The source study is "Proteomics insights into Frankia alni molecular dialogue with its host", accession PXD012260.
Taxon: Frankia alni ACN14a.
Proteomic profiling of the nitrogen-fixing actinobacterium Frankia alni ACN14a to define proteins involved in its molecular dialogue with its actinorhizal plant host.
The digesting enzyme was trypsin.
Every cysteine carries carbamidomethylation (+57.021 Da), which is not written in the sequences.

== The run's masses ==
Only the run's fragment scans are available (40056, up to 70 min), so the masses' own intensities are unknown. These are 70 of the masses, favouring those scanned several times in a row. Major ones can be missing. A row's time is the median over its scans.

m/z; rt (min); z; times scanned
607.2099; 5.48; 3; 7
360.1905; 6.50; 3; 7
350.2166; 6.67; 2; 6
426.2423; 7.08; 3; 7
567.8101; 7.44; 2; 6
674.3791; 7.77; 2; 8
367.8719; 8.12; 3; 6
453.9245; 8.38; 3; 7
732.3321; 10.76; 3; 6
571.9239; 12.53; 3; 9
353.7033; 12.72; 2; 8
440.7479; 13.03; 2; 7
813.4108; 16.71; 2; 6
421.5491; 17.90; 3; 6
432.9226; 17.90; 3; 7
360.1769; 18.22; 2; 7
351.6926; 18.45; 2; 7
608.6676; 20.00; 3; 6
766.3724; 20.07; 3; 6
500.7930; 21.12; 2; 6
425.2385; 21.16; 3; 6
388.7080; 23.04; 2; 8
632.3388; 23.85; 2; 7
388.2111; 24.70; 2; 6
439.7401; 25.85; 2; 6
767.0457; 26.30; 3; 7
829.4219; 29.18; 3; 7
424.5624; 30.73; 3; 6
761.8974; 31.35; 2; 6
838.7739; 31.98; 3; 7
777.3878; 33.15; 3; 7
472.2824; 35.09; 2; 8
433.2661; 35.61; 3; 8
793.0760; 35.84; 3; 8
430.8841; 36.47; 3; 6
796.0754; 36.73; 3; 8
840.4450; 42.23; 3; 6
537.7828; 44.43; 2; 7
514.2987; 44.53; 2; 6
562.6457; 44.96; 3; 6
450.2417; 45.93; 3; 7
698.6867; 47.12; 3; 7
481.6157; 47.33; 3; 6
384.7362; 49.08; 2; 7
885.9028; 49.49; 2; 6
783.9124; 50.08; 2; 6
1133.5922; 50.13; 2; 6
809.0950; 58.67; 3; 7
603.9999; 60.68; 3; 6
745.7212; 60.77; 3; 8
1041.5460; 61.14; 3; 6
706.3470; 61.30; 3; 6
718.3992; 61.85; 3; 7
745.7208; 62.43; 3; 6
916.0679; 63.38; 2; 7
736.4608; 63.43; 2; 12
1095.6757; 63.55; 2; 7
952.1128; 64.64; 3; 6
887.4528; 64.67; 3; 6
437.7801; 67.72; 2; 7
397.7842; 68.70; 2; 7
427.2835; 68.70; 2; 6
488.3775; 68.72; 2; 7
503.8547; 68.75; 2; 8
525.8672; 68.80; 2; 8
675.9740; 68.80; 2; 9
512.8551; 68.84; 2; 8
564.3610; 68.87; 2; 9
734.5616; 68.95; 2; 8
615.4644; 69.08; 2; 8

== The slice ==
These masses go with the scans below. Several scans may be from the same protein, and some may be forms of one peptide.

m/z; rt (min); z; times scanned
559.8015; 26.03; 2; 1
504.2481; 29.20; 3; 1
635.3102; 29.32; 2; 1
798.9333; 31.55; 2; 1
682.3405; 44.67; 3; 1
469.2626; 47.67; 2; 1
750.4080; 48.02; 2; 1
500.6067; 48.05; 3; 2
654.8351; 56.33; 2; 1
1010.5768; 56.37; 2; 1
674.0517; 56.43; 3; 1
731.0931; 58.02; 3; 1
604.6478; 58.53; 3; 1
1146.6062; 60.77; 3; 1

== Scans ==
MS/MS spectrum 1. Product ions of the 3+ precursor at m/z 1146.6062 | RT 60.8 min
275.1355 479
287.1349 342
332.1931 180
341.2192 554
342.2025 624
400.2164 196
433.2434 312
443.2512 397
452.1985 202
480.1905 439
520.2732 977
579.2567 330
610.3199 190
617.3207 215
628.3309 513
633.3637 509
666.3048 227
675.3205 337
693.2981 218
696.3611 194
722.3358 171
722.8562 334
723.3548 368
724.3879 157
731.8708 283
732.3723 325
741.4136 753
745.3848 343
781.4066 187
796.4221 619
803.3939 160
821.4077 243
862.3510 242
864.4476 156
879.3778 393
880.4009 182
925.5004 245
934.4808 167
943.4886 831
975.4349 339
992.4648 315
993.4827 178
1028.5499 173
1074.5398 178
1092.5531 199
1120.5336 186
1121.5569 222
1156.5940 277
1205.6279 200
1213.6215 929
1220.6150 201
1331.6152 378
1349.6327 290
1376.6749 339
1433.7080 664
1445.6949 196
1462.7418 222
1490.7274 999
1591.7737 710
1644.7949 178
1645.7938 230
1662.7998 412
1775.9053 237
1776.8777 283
Fragment assignments: no ion series assigned
Possible peptides: unknown
Several fragments fit a peptide of similar m/z: DLITGQISTYIADAVVLATGGYGNVFYLSTNAK (3+, m/z 1145.93): 332.1931 -> y3+, 342.2025 -> b3+, 433.2434 -> y4+, 443.2512 -> b4+, 520.2732 -> y5+, 628.3309 -> b6+, 741.4136 -> b7+, 796.4221 -> y7+, 943.4886 -> y8+, 1092.5531 -> b10+, 1156.5940 -> y10+, 1213.6215 -> y11+, 1433.7080 -> y13+, 1462.7418 -> b14+, 1490.7274 -> y14+, 1591.7737 -> y15+, 1775.9053 -> y17+

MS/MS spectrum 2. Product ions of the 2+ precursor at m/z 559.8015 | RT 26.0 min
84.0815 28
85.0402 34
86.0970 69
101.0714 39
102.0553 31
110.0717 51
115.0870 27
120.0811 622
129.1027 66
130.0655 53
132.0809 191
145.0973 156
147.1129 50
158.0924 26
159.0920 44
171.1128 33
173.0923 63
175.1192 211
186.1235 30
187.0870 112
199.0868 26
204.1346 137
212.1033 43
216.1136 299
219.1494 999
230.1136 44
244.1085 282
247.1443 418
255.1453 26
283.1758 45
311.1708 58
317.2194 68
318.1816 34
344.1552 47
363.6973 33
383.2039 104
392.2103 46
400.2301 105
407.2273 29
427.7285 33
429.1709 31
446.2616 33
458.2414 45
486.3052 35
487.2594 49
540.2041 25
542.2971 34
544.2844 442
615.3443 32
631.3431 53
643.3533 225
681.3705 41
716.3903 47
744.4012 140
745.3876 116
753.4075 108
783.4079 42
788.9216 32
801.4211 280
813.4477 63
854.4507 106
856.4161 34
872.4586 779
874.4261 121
Fragment assignments: 175.1192 -> y1+ +R, 400.2301 -> y4+ +PGA, 487.2594 -> y5+ +S, 544.2844 -> y6+ +G, 643.3533 -> y7+ +V, 744.4012 -> y8+ +T, 801.4211 -> y9+ +G, 872.4586 -> y10+ +A, 247.1443 -> b2+ +FV, 318.1816 -> b3+ +A, 158.0924 -> y1-NH3+, 383.2039 -> y4-NH3+, 363.6973 -> y8-H2O++, 783.4079 -> y9-H2O+, 392.2103 -> y9-H2O++, 854.4507 -> y10-H2O+, 427.7285 -> y10-H2O++, 458.2414 -> b5-H2O+, 219.1494 -> a2+, 171.1128 -> int VA, 212.1033 -> int AGT-H2O, 230.1136 -> int AGT, 120.0811 -> Imm-F
Possible peptides:
* FVAGTVGSPGAR (confidence 99%)
Probable second peptide in the scan: TATRPPGPSPTETLPR (3+, m/z 559.97): 173.0923 -> b2+, 486.3052 -> y4+, 615.3443 -> y5+, 681.3705 -> b7+, 716.3903 -> y6+, 813.4477 -> y7+

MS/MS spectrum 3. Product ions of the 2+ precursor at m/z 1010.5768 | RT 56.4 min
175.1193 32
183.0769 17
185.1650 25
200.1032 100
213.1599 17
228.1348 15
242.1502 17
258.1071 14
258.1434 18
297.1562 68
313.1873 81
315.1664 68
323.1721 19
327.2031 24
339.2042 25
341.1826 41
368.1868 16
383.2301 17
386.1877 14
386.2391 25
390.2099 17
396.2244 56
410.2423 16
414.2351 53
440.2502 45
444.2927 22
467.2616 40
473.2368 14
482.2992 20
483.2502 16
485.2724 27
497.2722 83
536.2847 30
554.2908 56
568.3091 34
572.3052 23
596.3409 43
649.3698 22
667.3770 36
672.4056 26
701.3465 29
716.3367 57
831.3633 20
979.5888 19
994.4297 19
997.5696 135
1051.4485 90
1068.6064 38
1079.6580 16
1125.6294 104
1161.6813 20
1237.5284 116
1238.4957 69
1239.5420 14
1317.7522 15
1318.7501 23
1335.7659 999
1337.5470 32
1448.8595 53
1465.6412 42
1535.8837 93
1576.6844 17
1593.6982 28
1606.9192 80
Fragment assignments: 175.1193 -> y1+ +R, 444.2927 -> y4+ +VVA, 672.4056 -> y6+ +VE, 997.5696 -> y9+ +PVE, 1068.6064 -> y10+ +A, 1125.6294 -> y11+ +G, 1335.7659 -> y13+ +PL, 1448.8595 -> y14+ +L, 1535.8837 -> y15+ +S, 1606.9192 -> y16+ +A, 258.1434 -> b3+ +SAV, 315.1664 -> b4+ +G, 414.2351 -> b5+ +V, 485.2724 -> b6+ +A, 572.3052 -> b7+ +S, 1317.7522 -> y13-H2O+, 1318.7501 -> y13-NH3+, 297.1562 -> b4-H2O+, 396.2244 -> b5-H2O+, 467.2616 -> b6-H2O+, 554.2908 -> b7-H2O+, 667.3770 -> b8-H2O+, 386.2391 -> a5+, 228.1348 -> int AVG, 242.1502 -> int LGA, 327.2031 -> int AVGV, 339.2042 -> int PLGA
Possible peptides:
* SAVGVASLPLGAPVEVEVVAR (confidence 99%)

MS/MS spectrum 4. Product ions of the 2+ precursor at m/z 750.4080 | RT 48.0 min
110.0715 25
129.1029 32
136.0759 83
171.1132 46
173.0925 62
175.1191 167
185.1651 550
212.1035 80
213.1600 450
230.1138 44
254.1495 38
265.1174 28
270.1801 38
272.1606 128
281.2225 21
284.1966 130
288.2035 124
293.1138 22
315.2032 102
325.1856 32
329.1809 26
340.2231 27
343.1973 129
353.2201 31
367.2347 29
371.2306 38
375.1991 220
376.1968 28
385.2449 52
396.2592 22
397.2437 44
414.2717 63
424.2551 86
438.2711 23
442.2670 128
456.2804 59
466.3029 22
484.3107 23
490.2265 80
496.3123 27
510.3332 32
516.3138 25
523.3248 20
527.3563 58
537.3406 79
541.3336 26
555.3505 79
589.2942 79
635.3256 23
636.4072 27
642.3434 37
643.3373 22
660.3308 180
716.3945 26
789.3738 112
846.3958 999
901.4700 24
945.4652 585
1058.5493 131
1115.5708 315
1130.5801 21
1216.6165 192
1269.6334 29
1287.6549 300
Fragment assignments: 175.1191 -> y1+ +R, 375.1991 -> y3+ +AE, 490.2265 -> y4+ +D, 589.2942 -> y5+ +V, 660.3308 -> y6+ +A, 789.3738 -> y7+ +E, 846.3958 -> y8+ +G, 945.4652 -> y9+ +V, 1058.5493 -> y10+ +L, 1115.5708 -> y11+ +G, 1216.6165 -> y12+ +T, 1287.6549 -> y13+ +A, 213.1600 -> b2+ +LV, 284.1966 -> b3+ +A, 385.2449 -> b4+ +T, 442.2670 -> b5+ +G, 555.3505 -> b6+ +L, 1269.6334 -> y13-H2O+, 635.3256 -> y13-H2O++, 367.2347 -> b4-H2O+, 424.2551 -> b5-H2O+, 537.3406 -> b6-H2O+, 636.4072 -> b7-H2O+, 185.1651 -> a2+, 414.2717 -> a5+, 527.3563 -> a6+, 171.1132 -> int VA, 173.0925 -> int AT, 212.1035 -> int ATG-H2O, 230.1138 -> int ATG, 254.1495 -> int VAT-H2O, 270.1801 -> int GLV, 272.1606 -> int VAT, 329.1809 -> int VATG, 343.1973 -> int ATGL, 371.2306 -> int TGLV
Possible peptides:
* LVATGLVGEAVDAER (confidence 99%)

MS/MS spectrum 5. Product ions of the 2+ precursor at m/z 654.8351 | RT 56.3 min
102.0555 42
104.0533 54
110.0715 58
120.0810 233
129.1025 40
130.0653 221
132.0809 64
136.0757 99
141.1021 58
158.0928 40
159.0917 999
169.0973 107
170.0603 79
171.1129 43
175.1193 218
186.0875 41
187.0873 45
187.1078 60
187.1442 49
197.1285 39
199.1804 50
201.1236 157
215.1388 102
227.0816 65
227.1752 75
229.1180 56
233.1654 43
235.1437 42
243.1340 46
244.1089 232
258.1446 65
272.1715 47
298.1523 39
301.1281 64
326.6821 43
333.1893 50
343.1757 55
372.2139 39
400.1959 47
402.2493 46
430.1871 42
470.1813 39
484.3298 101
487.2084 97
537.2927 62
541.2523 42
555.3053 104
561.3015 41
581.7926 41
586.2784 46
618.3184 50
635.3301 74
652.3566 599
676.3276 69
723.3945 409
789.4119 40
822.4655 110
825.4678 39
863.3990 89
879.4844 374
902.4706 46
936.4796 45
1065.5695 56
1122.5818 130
Fragment assignments: 272.1715 -> y2+ +RP, 555.3053 -> y4+ +PW, 652.3566 -> y5+ +P, 326.6821 -> y5++, 723.3945 -> y6+ +A, 822.4655 -> y7+ +V, 879.4844 -> y8+ +G, 1065.5695 -> y9+ +W, 1122.5818 -> y10+ +G, 244.1089 -> b2+ +WG, 430.1871 -> b3+ +W, 487.2084 -> b4+ +G, 586.2784 -> b5+ +V, 537.2927 -> y4-H2O+, 635.3301 -> y5-NH3+, 141.1021 -> int AP-CO, 169.0973 -> int AP, 171.1129 -> int VA, 301.1281 -> int GWG, 343.1757 -> int WGV, 400.1959 -> int GWGV, 159.0917 -> Imm-W
Possible peptides:
* WGWGVAPPWRP (confidence 99%)

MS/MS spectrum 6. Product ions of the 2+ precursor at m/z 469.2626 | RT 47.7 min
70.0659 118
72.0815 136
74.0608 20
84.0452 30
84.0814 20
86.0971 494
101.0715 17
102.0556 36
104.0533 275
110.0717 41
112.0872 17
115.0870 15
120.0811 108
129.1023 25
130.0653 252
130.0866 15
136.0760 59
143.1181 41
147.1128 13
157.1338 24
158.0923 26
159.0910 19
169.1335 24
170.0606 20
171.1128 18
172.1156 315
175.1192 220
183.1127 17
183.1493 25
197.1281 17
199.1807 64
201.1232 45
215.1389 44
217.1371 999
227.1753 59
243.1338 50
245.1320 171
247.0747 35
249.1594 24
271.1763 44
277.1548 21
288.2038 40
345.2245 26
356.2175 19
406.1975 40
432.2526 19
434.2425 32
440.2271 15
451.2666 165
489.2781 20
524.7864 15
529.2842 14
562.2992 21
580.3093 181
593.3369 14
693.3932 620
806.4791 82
Fragment assignments: 175.1192 -> y1+ +R, 288.2038 -> y2+ +I, 451.2666 -> y3+ +Y, 580.3093 -> y4+ +E, 693.3932 -> y5+ +L, 806.4791 -> y6+ +I, 245.1320 -> b2+ +MI, 158.0923 -> y1-NH3+, 271.1763 -> y2-NH3+, 434.2425 -> y3-NH3+, 562.2992 -> y4-H2O+, 217.1371 -> a2+, 199.1807 -> int IL-CO, 215.1389 -> int LE-CO, 227.1753 -> int IL, 243.1338 -> int LE, 249.1594 -> int YI-CO, 277.1548 -> int YI, 356.2175 -> int ILE, 406.1975 -> int LEY, 84.0452 -> Imm-E-H2O, 86.0971 -> Imm-L/I, 102.0556 -> Imm-E, 104.0533 -> Imm-M, 112.0872 -> Imm-R-NH3, 136.0760 -> Imm-Y
Possible peptides:
* MILEYIR (confidence 99%)

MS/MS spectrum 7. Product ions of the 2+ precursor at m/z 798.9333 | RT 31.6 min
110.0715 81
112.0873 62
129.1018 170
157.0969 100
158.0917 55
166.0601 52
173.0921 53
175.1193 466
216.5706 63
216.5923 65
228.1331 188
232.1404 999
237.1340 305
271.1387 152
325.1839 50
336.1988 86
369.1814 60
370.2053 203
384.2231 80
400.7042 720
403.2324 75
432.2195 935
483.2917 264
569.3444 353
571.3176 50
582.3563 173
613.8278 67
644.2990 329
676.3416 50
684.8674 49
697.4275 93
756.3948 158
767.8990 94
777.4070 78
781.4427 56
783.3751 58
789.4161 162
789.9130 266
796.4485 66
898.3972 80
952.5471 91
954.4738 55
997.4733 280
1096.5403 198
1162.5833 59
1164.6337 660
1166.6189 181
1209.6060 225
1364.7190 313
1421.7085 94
Fragment assignments: 175.1193 -> y1+ +R, 232.1404 -> y2+ +G, 432.2195 -> y4+ +AE, 644.2990 -> y6+ +PD, 613.8278 -> y11++, 684.8674 -> y13++ +AA, 157.0969 -> b2+ +VG, 228.1331 -> b3+ +A, 370.2053 -> b5+ +AA, 483.2917 -> b6+ +L, 582.3563 -> b7+ +V, 796.4485 -> b9+ +VD, 952.5471 -> b10+ +R, 1164.6337 -> b12+ +PD, 1364.7190 -> b14+ +AE, 158.0917 -> y1-NH3+, 783.3751 -> y7-NH3+, 898.3972 -> y8-NH3+, 997.4733 -> y9-NH3+, 1096.5403 -> y10-NH3+, 1209.6060 -> y11-NH3+, 676.3416 -> y13-NH3++, 129.1018 -> a2+, 789.4161 -> precursor-H2O++, 789.9130 -> precursor-NH3++, 271.1387 -> int GAAA, 112.0873 -> Imm-R-NH3
Possible peptides:
* VGAAALVVDRPDAEGR with an M+1 precursor (confidence 99%)

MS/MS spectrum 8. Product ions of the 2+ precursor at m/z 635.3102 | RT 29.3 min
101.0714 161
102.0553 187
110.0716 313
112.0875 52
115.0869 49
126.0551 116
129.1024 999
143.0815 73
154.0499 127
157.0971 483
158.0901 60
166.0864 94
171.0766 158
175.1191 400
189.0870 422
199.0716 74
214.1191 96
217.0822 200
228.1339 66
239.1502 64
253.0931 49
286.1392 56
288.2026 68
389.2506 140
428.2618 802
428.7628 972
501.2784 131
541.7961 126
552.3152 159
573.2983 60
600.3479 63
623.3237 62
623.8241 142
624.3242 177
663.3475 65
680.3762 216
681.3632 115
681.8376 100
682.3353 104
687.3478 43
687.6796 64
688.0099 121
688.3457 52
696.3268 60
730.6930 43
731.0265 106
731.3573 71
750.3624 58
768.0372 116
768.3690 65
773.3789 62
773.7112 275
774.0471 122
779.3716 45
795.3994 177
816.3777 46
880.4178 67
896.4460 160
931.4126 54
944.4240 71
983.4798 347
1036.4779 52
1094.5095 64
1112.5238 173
Fragment assignments: 175.1191 -> y1+ +R, 288.2026 -> y2+ +L, 389.2506 -> y3+ +T, 552.3152 -> y4+ +Y, 680.3762 -> y5+ +Q, 795.3994 -> y6+ +D, 896.4460 -> y7+ +T, 983.4798 -> y8+ +S, 1112.5238 -> y9+ +E, 157.0971 -> b2+ +GV, 286.1392 -> b3+ +E, 1094.5095 -> b10+, 158.0901 -> y1-NH3+, 663.3475 -> y5-NH3+, 129.1024 -> a2+, 101.0714 -> Imm-Q, 102.0553 -> Imm-E, 112.0875 -> Imm-R-NH3
Possible peptides:
* GVESTDQYTLR with an M+1 precursor (confidence 99%)

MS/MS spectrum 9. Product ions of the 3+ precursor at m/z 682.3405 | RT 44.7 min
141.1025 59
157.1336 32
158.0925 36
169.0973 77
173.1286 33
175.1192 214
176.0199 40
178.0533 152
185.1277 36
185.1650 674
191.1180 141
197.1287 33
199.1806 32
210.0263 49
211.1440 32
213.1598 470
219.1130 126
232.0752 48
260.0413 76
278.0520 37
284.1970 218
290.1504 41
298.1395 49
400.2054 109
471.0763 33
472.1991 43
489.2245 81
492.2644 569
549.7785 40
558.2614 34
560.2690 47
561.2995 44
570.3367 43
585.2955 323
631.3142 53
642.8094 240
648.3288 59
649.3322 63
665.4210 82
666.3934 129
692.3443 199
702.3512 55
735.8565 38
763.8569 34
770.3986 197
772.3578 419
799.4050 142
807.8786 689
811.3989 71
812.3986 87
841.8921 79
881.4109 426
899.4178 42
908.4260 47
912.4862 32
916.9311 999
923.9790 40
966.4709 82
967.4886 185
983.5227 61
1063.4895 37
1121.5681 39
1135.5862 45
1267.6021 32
Fragment assignments: 175.1192 -> y1+ +R, 489.2245 -> y4+ +PCG, 770.3986 -> y7+ +PLA, 983.5227 -> y9+ +GR, 492.2644 -> y9++, 549.7785 -> y10++ +D, 585.2955 -> y11++ +A, 642.8094 -> y12++ +D, 692.3443 -> y13++ +V, 772.3578 -> y14++ +C, 807.8786 -> y15++ +A, 881.4109 -> y16++ +F, 916.9311 -> y17++ +A, 966.4709 -> y18++ +V, 213.1598 -> b2+ +LV, 284.1970 -> b3+ +A, 158.0925 -> y1-NH3+, 472.1991 -> y4-NH3+, 908.4260 -> y17-NH3++, 185.1650 -> a2+, 141.1025 -> int AP-CO, 157.1336 -> int LA-CO, 169.0973 -> int AP, 185.1277 -> int LA, 191.1180 -> int AF-CO, 211.1440 -> int PL, 219.1130 -> int AF, 232.0752 -> int AC, 290.1504 -> int AFA
Possible peptides:
* LVAFACVDADGRPLAPCGR (confidence 99%)
Probable second peptide in the scan: QILPYPAEPAPAPAAGAQER (3+, m/z 683.03): 631.3142 -> y6+, 702.3512 -> y7+, 799.4050 -> y8+, 912.4862 -> b8+, 1135.5862 -> y12+

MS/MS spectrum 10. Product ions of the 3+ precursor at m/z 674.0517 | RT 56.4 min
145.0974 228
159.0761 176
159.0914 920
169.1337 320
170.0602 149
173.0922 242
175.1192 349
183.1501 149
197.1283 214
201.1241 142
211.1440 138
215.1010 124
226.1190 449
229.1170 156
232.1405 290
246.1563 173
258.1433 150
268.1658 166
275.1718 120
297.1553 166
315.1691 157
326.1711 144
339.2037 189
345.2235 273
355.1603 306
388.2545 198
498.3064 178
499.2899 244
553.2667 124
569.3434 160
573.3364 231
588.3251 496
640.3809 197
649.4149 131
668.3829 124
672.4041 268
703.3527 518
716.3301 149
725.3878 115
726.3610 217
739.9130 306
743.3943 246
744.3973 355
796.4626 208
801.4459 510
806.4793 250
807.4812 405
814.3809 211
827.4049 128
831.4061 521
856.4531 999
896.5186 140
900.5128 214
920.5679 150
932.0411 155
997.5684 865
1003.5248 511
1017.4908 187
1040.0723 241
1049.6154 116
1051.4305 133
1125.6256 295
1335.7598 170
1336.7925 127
The same neutral mass as scan 3, in a different charge state and at about the same time. Shared peaks include scan 3's b3+, b4+, y1+, y6+, y9+, y11+ and y13+.
Fragment assignments: 175.1192 -> y1+ +R, 246.1563 -> y2+ +A, 345.2235 -> y3+ +V, 573.3364 -> y5+ +EV, 672.4041 -> y6+ +V, 801.4459 -> y7+ +E, 900.5128 -> y8+ +V, 997.5684 -> y9+ +P, 499.2899 -> y9++, 1125.6256 -> y11+ +GA, 1335.7598 -> y13+ +PL, 668.3829 -> y13++, 159.0761 -> b2+ +SA, 258.1433 -> b3+ +V, 315.1691 -> b4+ +G, 297.1553 -> b4-H2O+, 226.1190 -> int GAP, 268.1658 -> int PLG, 326.1711 -> int PVE, 339.2037 -> int PLGA
Possible peptides:
* SAVGVASLPLGAPVEVEVVAR (confidence 99%)
Probable second peptide in the scan: RILDAATDFWQDGWIGR (3+, m/z 674.01): 232.1405 -> y2+, 498.3064 -> b4+, 569.3434 -> b5+, 588.3251 -> y5+, 640.3809 -> b6+, 703.3527 -> y6+, 831.4061 -> y7+, 856.4531 -> b8+, 1003.5248 -> b9+, 1017.4908 -> y8+

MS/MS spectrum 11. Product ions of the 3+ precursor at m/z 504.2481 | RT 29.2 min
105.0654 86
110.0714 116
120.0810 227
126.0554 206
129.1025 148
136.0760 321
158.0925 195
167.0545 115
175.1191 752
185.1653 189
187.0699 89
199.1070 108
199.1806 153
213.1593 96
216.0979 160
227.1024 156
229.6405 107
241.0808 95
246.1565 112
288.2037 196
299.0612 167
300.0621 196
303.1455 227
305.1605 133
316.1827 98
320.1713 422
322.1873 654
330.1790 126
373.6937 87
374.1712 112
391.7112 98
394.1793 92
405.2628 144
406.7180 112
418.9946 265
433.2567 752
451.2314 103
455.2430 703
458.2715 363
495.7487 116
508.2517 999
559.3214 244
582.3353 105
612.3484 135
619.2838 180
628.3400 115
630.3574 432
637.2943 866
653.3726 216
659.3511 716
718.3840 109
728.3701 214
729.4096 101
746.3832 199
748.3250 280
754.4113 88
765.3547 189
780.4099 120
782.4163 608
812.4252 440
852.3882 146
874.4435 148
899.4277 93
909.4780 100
Fragment assignments: 175.1191 -> y1+ +R, 322.1873 -> y2+ +F, 451.2314 -> y3+ +E, 508.2517 -> y4+ +G, 637.2943 -> y5+ +E, 765.3547 -> y6+ +Q, 852.3882 -> y7+ +S, 320.1713 -> b2+ +YR, 433.2567 -> b3+ +I, 659.3511 -> b5+ +PE, 330.1790 -> b5++, 746.3832 -> b6+ +S, 373.6937 -> b6++, 874.4435 -> b7+ +Q, 158.0925 -> y1-NH3+, 305.1605 -> y2-NH3+, 619.2838 -> y5-H2O+, 748.3250 -> y6-NH3+, 374.1712 -> y6-H2O++, 303.1455 -> b2-NH3+, 728.3701 -> b6-H2O+, 405.2628 -> a3+, 718.3840 -> a6+, 187.0699 -> int EG, 199.1070 -> int PE-CO, 216.0979 -> int SQ, 227.1024 -> int PE, 120.0810 -> Imm-F, 136.0760 -> Imm-Y
Possible peptides:
* YRIPESQEGEFR (confidence 99%)
Probable second peptide in the scan: LRTPGGAEVATPSVR (3+, m/z 504.28): 458.2715 -> y4+, 559.3214 -> y5+, 582.3353 -> b6+, 630.3574 -> y6+, 653.3726 -> b7+, 782.4163 -> b8+

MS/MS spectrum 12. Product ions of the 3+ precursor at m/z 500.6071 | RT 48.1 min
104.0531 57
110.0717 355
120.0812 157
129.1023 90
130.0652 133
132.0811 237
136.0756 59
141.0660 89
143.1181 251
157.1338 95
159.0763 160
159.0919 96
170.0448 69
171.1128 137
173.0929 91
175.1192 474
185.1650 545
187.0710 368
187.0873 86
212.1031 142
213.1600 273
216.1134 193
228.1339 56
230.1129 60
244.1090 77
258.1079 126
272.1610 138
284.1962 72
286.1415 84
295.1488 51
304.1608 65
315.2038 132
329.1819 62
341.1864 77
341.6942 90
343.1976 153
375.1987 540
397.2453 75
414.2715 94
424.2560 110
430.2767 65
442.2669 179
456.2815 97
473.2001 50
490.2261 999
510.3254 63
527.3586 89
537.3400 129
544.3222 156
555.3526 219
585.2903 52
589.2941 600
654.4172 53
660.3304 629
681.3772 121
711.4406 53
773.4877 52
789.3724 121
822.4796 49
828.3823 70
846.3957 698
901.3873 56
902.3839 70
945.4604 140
Same neutral mass as scan 4, in a different charge state and at about the same time. Recurring here: scan 4's y1+, y3+, y4+, y5+, y6+, y7+, y8+ and y9+.
Fragment assignments: 175.1192 -> y1+ +R, 304.1608 -> y2+ +E, 375.1987 -> y3+ +A, 490.2261 -> y4+ +D, 589.2941 -> y5+ +V, 295.1488 -> y5++, 660.3304 -> y6+ +A, 789.3724 -> y7+ +E, 846.3957 -> y8+ +G, 945.4604 -> y9+ +V, 213.1600 -> b2+ +LV, 284.1962 -> b3+ +A, 442.2669 -> b5+ +TG, 555.3526 -> b6+ +L, 654.4172 -> b7+ +V, 711.4406 -> b8+ +G, 473.2001 -> y4-NH3+, 286.1415 -> y5-H2O++, 828.3823 -> y8-H2O+, 424.2560 -> b5-H2O+, 537.3400 -> b6-H2O+, 822.4796 -> b9-H2O+, 185.1650 -> a2+, 414.2715 -> a5+, 527.3586 -> a6+, 141.0660 -> int TG-H2O, 143.1181 -> int VA-CO, 159.0763 -> int TG, 171.1128 -> int VA, 173.0929 -> int AT, 187.0710 -> int GE, 212.1031 -> int ATG-H2O, 230.1129 -> int ATG, 258.1079 -> int GEA, 272.1610 -> int VAT, 329.1819 -> int VATG, 343.1976 -> int ATGL
Possible peptides:
* LVATGLVGEAVDAER (confidence 99%)

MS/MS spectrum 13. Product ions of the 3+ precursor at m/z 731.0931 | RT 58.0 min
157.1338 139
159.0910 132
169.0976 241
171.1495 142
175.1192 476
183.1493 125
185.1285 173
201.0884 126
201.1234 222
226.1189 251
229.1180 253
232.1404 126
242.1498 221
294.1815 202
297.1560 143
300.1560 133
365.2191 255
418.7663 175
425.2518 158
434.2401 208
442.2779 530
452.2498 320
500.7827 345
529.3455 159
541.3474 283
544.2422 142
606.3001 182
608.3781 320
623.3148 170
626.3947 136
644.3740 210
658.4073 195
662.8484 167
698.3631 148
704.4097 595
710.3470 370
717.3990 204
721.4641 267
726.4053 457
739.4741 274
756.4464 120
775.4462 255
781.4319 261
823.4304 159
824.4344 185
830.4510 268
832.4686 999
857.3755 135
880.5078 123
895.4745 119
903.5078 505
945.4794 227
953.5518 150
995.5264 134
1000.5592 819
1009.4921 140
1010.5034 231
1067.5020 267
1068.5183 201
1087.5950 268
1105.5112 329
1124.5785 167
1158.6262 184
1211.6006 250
Fragment assignments: 175.1192 -> y1+ +R, 442.2779 -> y4+ +PAV, 541.3474 -> y5+ +V, 704.4097 -> y6+ +Y, 775.4462 -> y7+ +A, 832.4686 -> y8+ +G, 903.5078 -> y9+ +A, 1000.5592 -> y10+ +P, 500.7827 -> y10++, 1087.5950 -> y11+ +S, 1158.6262 -> y12+ +A, 726.4053 -> y15++ +PPV, 185.1285 -> b2+ +LA, 242.1498 -> b3+ +G, 739.4741 -> b8+, 425.2518 -> y4-NH3+, 717.3990 -> y15-H2O++, 608.3781 -> b7-H2O+, 721.4641 -> b8-H2O+, 157.1338 -> a2+, 169.0976 -> int PA, 226.1189 -> int PAG, 294.1815 -> int PPV, 297.1560 -> int PAGA, 365.2191 -> int PPVA, 452.2498 -> int PPVAS
Possible peptides:
* LAGLGLTLPPVASPAGAYVPAVR with an M+1 precursor (confidence 99%)

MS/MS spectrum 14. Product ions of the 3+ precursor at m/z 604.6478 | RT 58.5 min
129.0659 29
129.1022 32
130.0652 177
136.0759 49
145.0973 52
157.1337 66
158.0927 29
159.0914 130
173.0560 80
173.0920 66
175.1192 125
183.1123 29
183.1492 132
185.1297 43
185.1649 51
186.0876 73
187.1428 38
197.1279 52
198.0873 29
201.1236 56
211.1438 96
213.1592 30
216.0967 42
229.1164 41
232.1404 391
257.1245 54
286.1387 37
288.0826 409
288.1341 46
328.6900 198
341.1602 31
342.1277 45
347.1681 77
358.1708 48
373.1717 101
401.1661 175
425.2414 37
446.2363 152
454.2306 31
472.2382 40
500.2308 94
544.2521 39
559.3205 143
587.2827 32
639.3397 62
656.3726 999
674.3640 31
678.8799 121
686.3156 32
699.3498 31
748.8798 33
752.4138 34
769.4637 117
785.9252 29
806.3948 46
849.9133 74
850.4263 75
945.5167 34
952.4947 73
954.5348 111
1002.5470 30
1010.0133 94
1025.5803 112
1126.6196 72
Fragment assignments: 175.1192 -> y1+ +R, 232.1404 -> y2+ +G, 347.1681 -> y3+ +D, 446.2363 -> y4+ +V, 559.3205 -> y5+ +L, 656.3726 -> y6+ +P, 328.6900 -> y6++, 769.4637 -> y7+ +L, 954.5348 -> y9+ +GQ, 1025.5803 -> y10+ +A, 1126.6196 -> y11+ +T, 173.0560 -> b2+ +DG, 288.0826 -> b3+ +D, 401.1661 -> b4+ +L, 500.2308 -> b5+ +V, 686.3156 -> b6+ +W, 158.0927 -> y1-NH3+, 373.1717 -> a4+, 472.2382 -> a5+, 129.0659 -> int AG, 145.0973 -> int TA-CO, 173.0920 -> int TA, 183.1492 -> int LP-CO, 185.1649 -> int LV-CO, 186.0876 -> int GQ, 201.1236 -> int DL-CO, 211.1438 -> int LP, 213.1592 -> int LV, 229.1164 -> int DL, 257.1245 -> int AGQ, 286.1387 -> int GDL, 288.1341 -> int WT, 358.1708 -> int TAGQ, 425.2414 -> int PLVD, 159.0914 -> Imm-W
Possible peptides:
* DGDLVWTAGQLPLVDGR (confidence 99%)

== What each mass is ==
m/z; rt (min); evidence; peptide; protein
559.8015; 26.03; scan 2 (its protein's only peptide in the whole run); FVAGTVGSPGAR; DUF3090 domain-containing protein (Q0RLV5) (rests on one peptide)
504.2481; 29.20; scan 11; YRIPESQEGEFR; ABM domain-containing protein (Q0RMX4)
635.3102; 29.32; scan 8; GVESTDQYTLR with an M+1 precursor; ABM domain-containing protein (Q0RMX4)
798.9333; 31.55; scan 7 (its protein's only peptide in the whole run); VGAAALVVDRPDAEGR with an M+1 precursor; cdd (rests on one peptide)
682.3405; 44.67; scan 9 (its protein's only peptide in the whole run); LVAFACVDADGRPLAPCGR; cdd (rests on one peptide)
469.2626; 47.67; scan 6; MILEYIR; ABM domain-containing protein (Q0RMX4)
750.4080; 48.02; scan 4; LVATGLVGEAVDAER; Translation initiation inhibitor putative signal peptide (Q0RBK9)
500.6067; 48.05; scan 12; LVATGLVGEAVDAER; Translation initiation inhibitor putative signal peptide (Q0RBK9)
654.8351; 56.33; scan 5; WGWGVAPPWRP; ABM domain-containing protein (Q0RMX4)
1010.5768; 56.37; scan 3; SAVGVASLPLGAPVEVEVVAR; Translation initiation inhibitor putative signal peptide (Q0RBK9)
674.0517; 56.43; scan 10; SAVGVASLPLGAPVEVEVVAR; Translation initiation inhibitor putative signal peptide (Q0RBK9)
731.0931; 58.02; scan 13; LAGLGLTLPPVASPAGAYVPAVR with an M+1 precursor; Translation initiation inhibitor putative signal peptide (Q0RBK9)
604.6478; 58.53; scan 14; DGDLVWTAGQLPLVDGR; Translation initiation inhibitor putative signal peptide (Q0RBK9)
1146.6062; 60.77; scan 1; unlabelled; -

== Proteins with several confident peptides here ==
- Scans 3, 4, 10, 12, 13 and 14: 4 peptides of Translation initiation inhibitor putative signal peptide (FRAAL6552, Q0RBK9). These scans cover residues 8-62 and 131-151 of its 162 residues.
- Scans 5, 6, 8 and 11: 4 peptides of ABM domain-containing protein (FRAAL2473, Q0RMX4). These scans cover residues 1-19, 43-53 and 246-256 of its 256 residues.
- Scans 7 and 9: 2 peptides of Cytidine deaminase (cdd, Q0RRG4). These scans cover residues 44-59 and 100-118 of its 198 residues.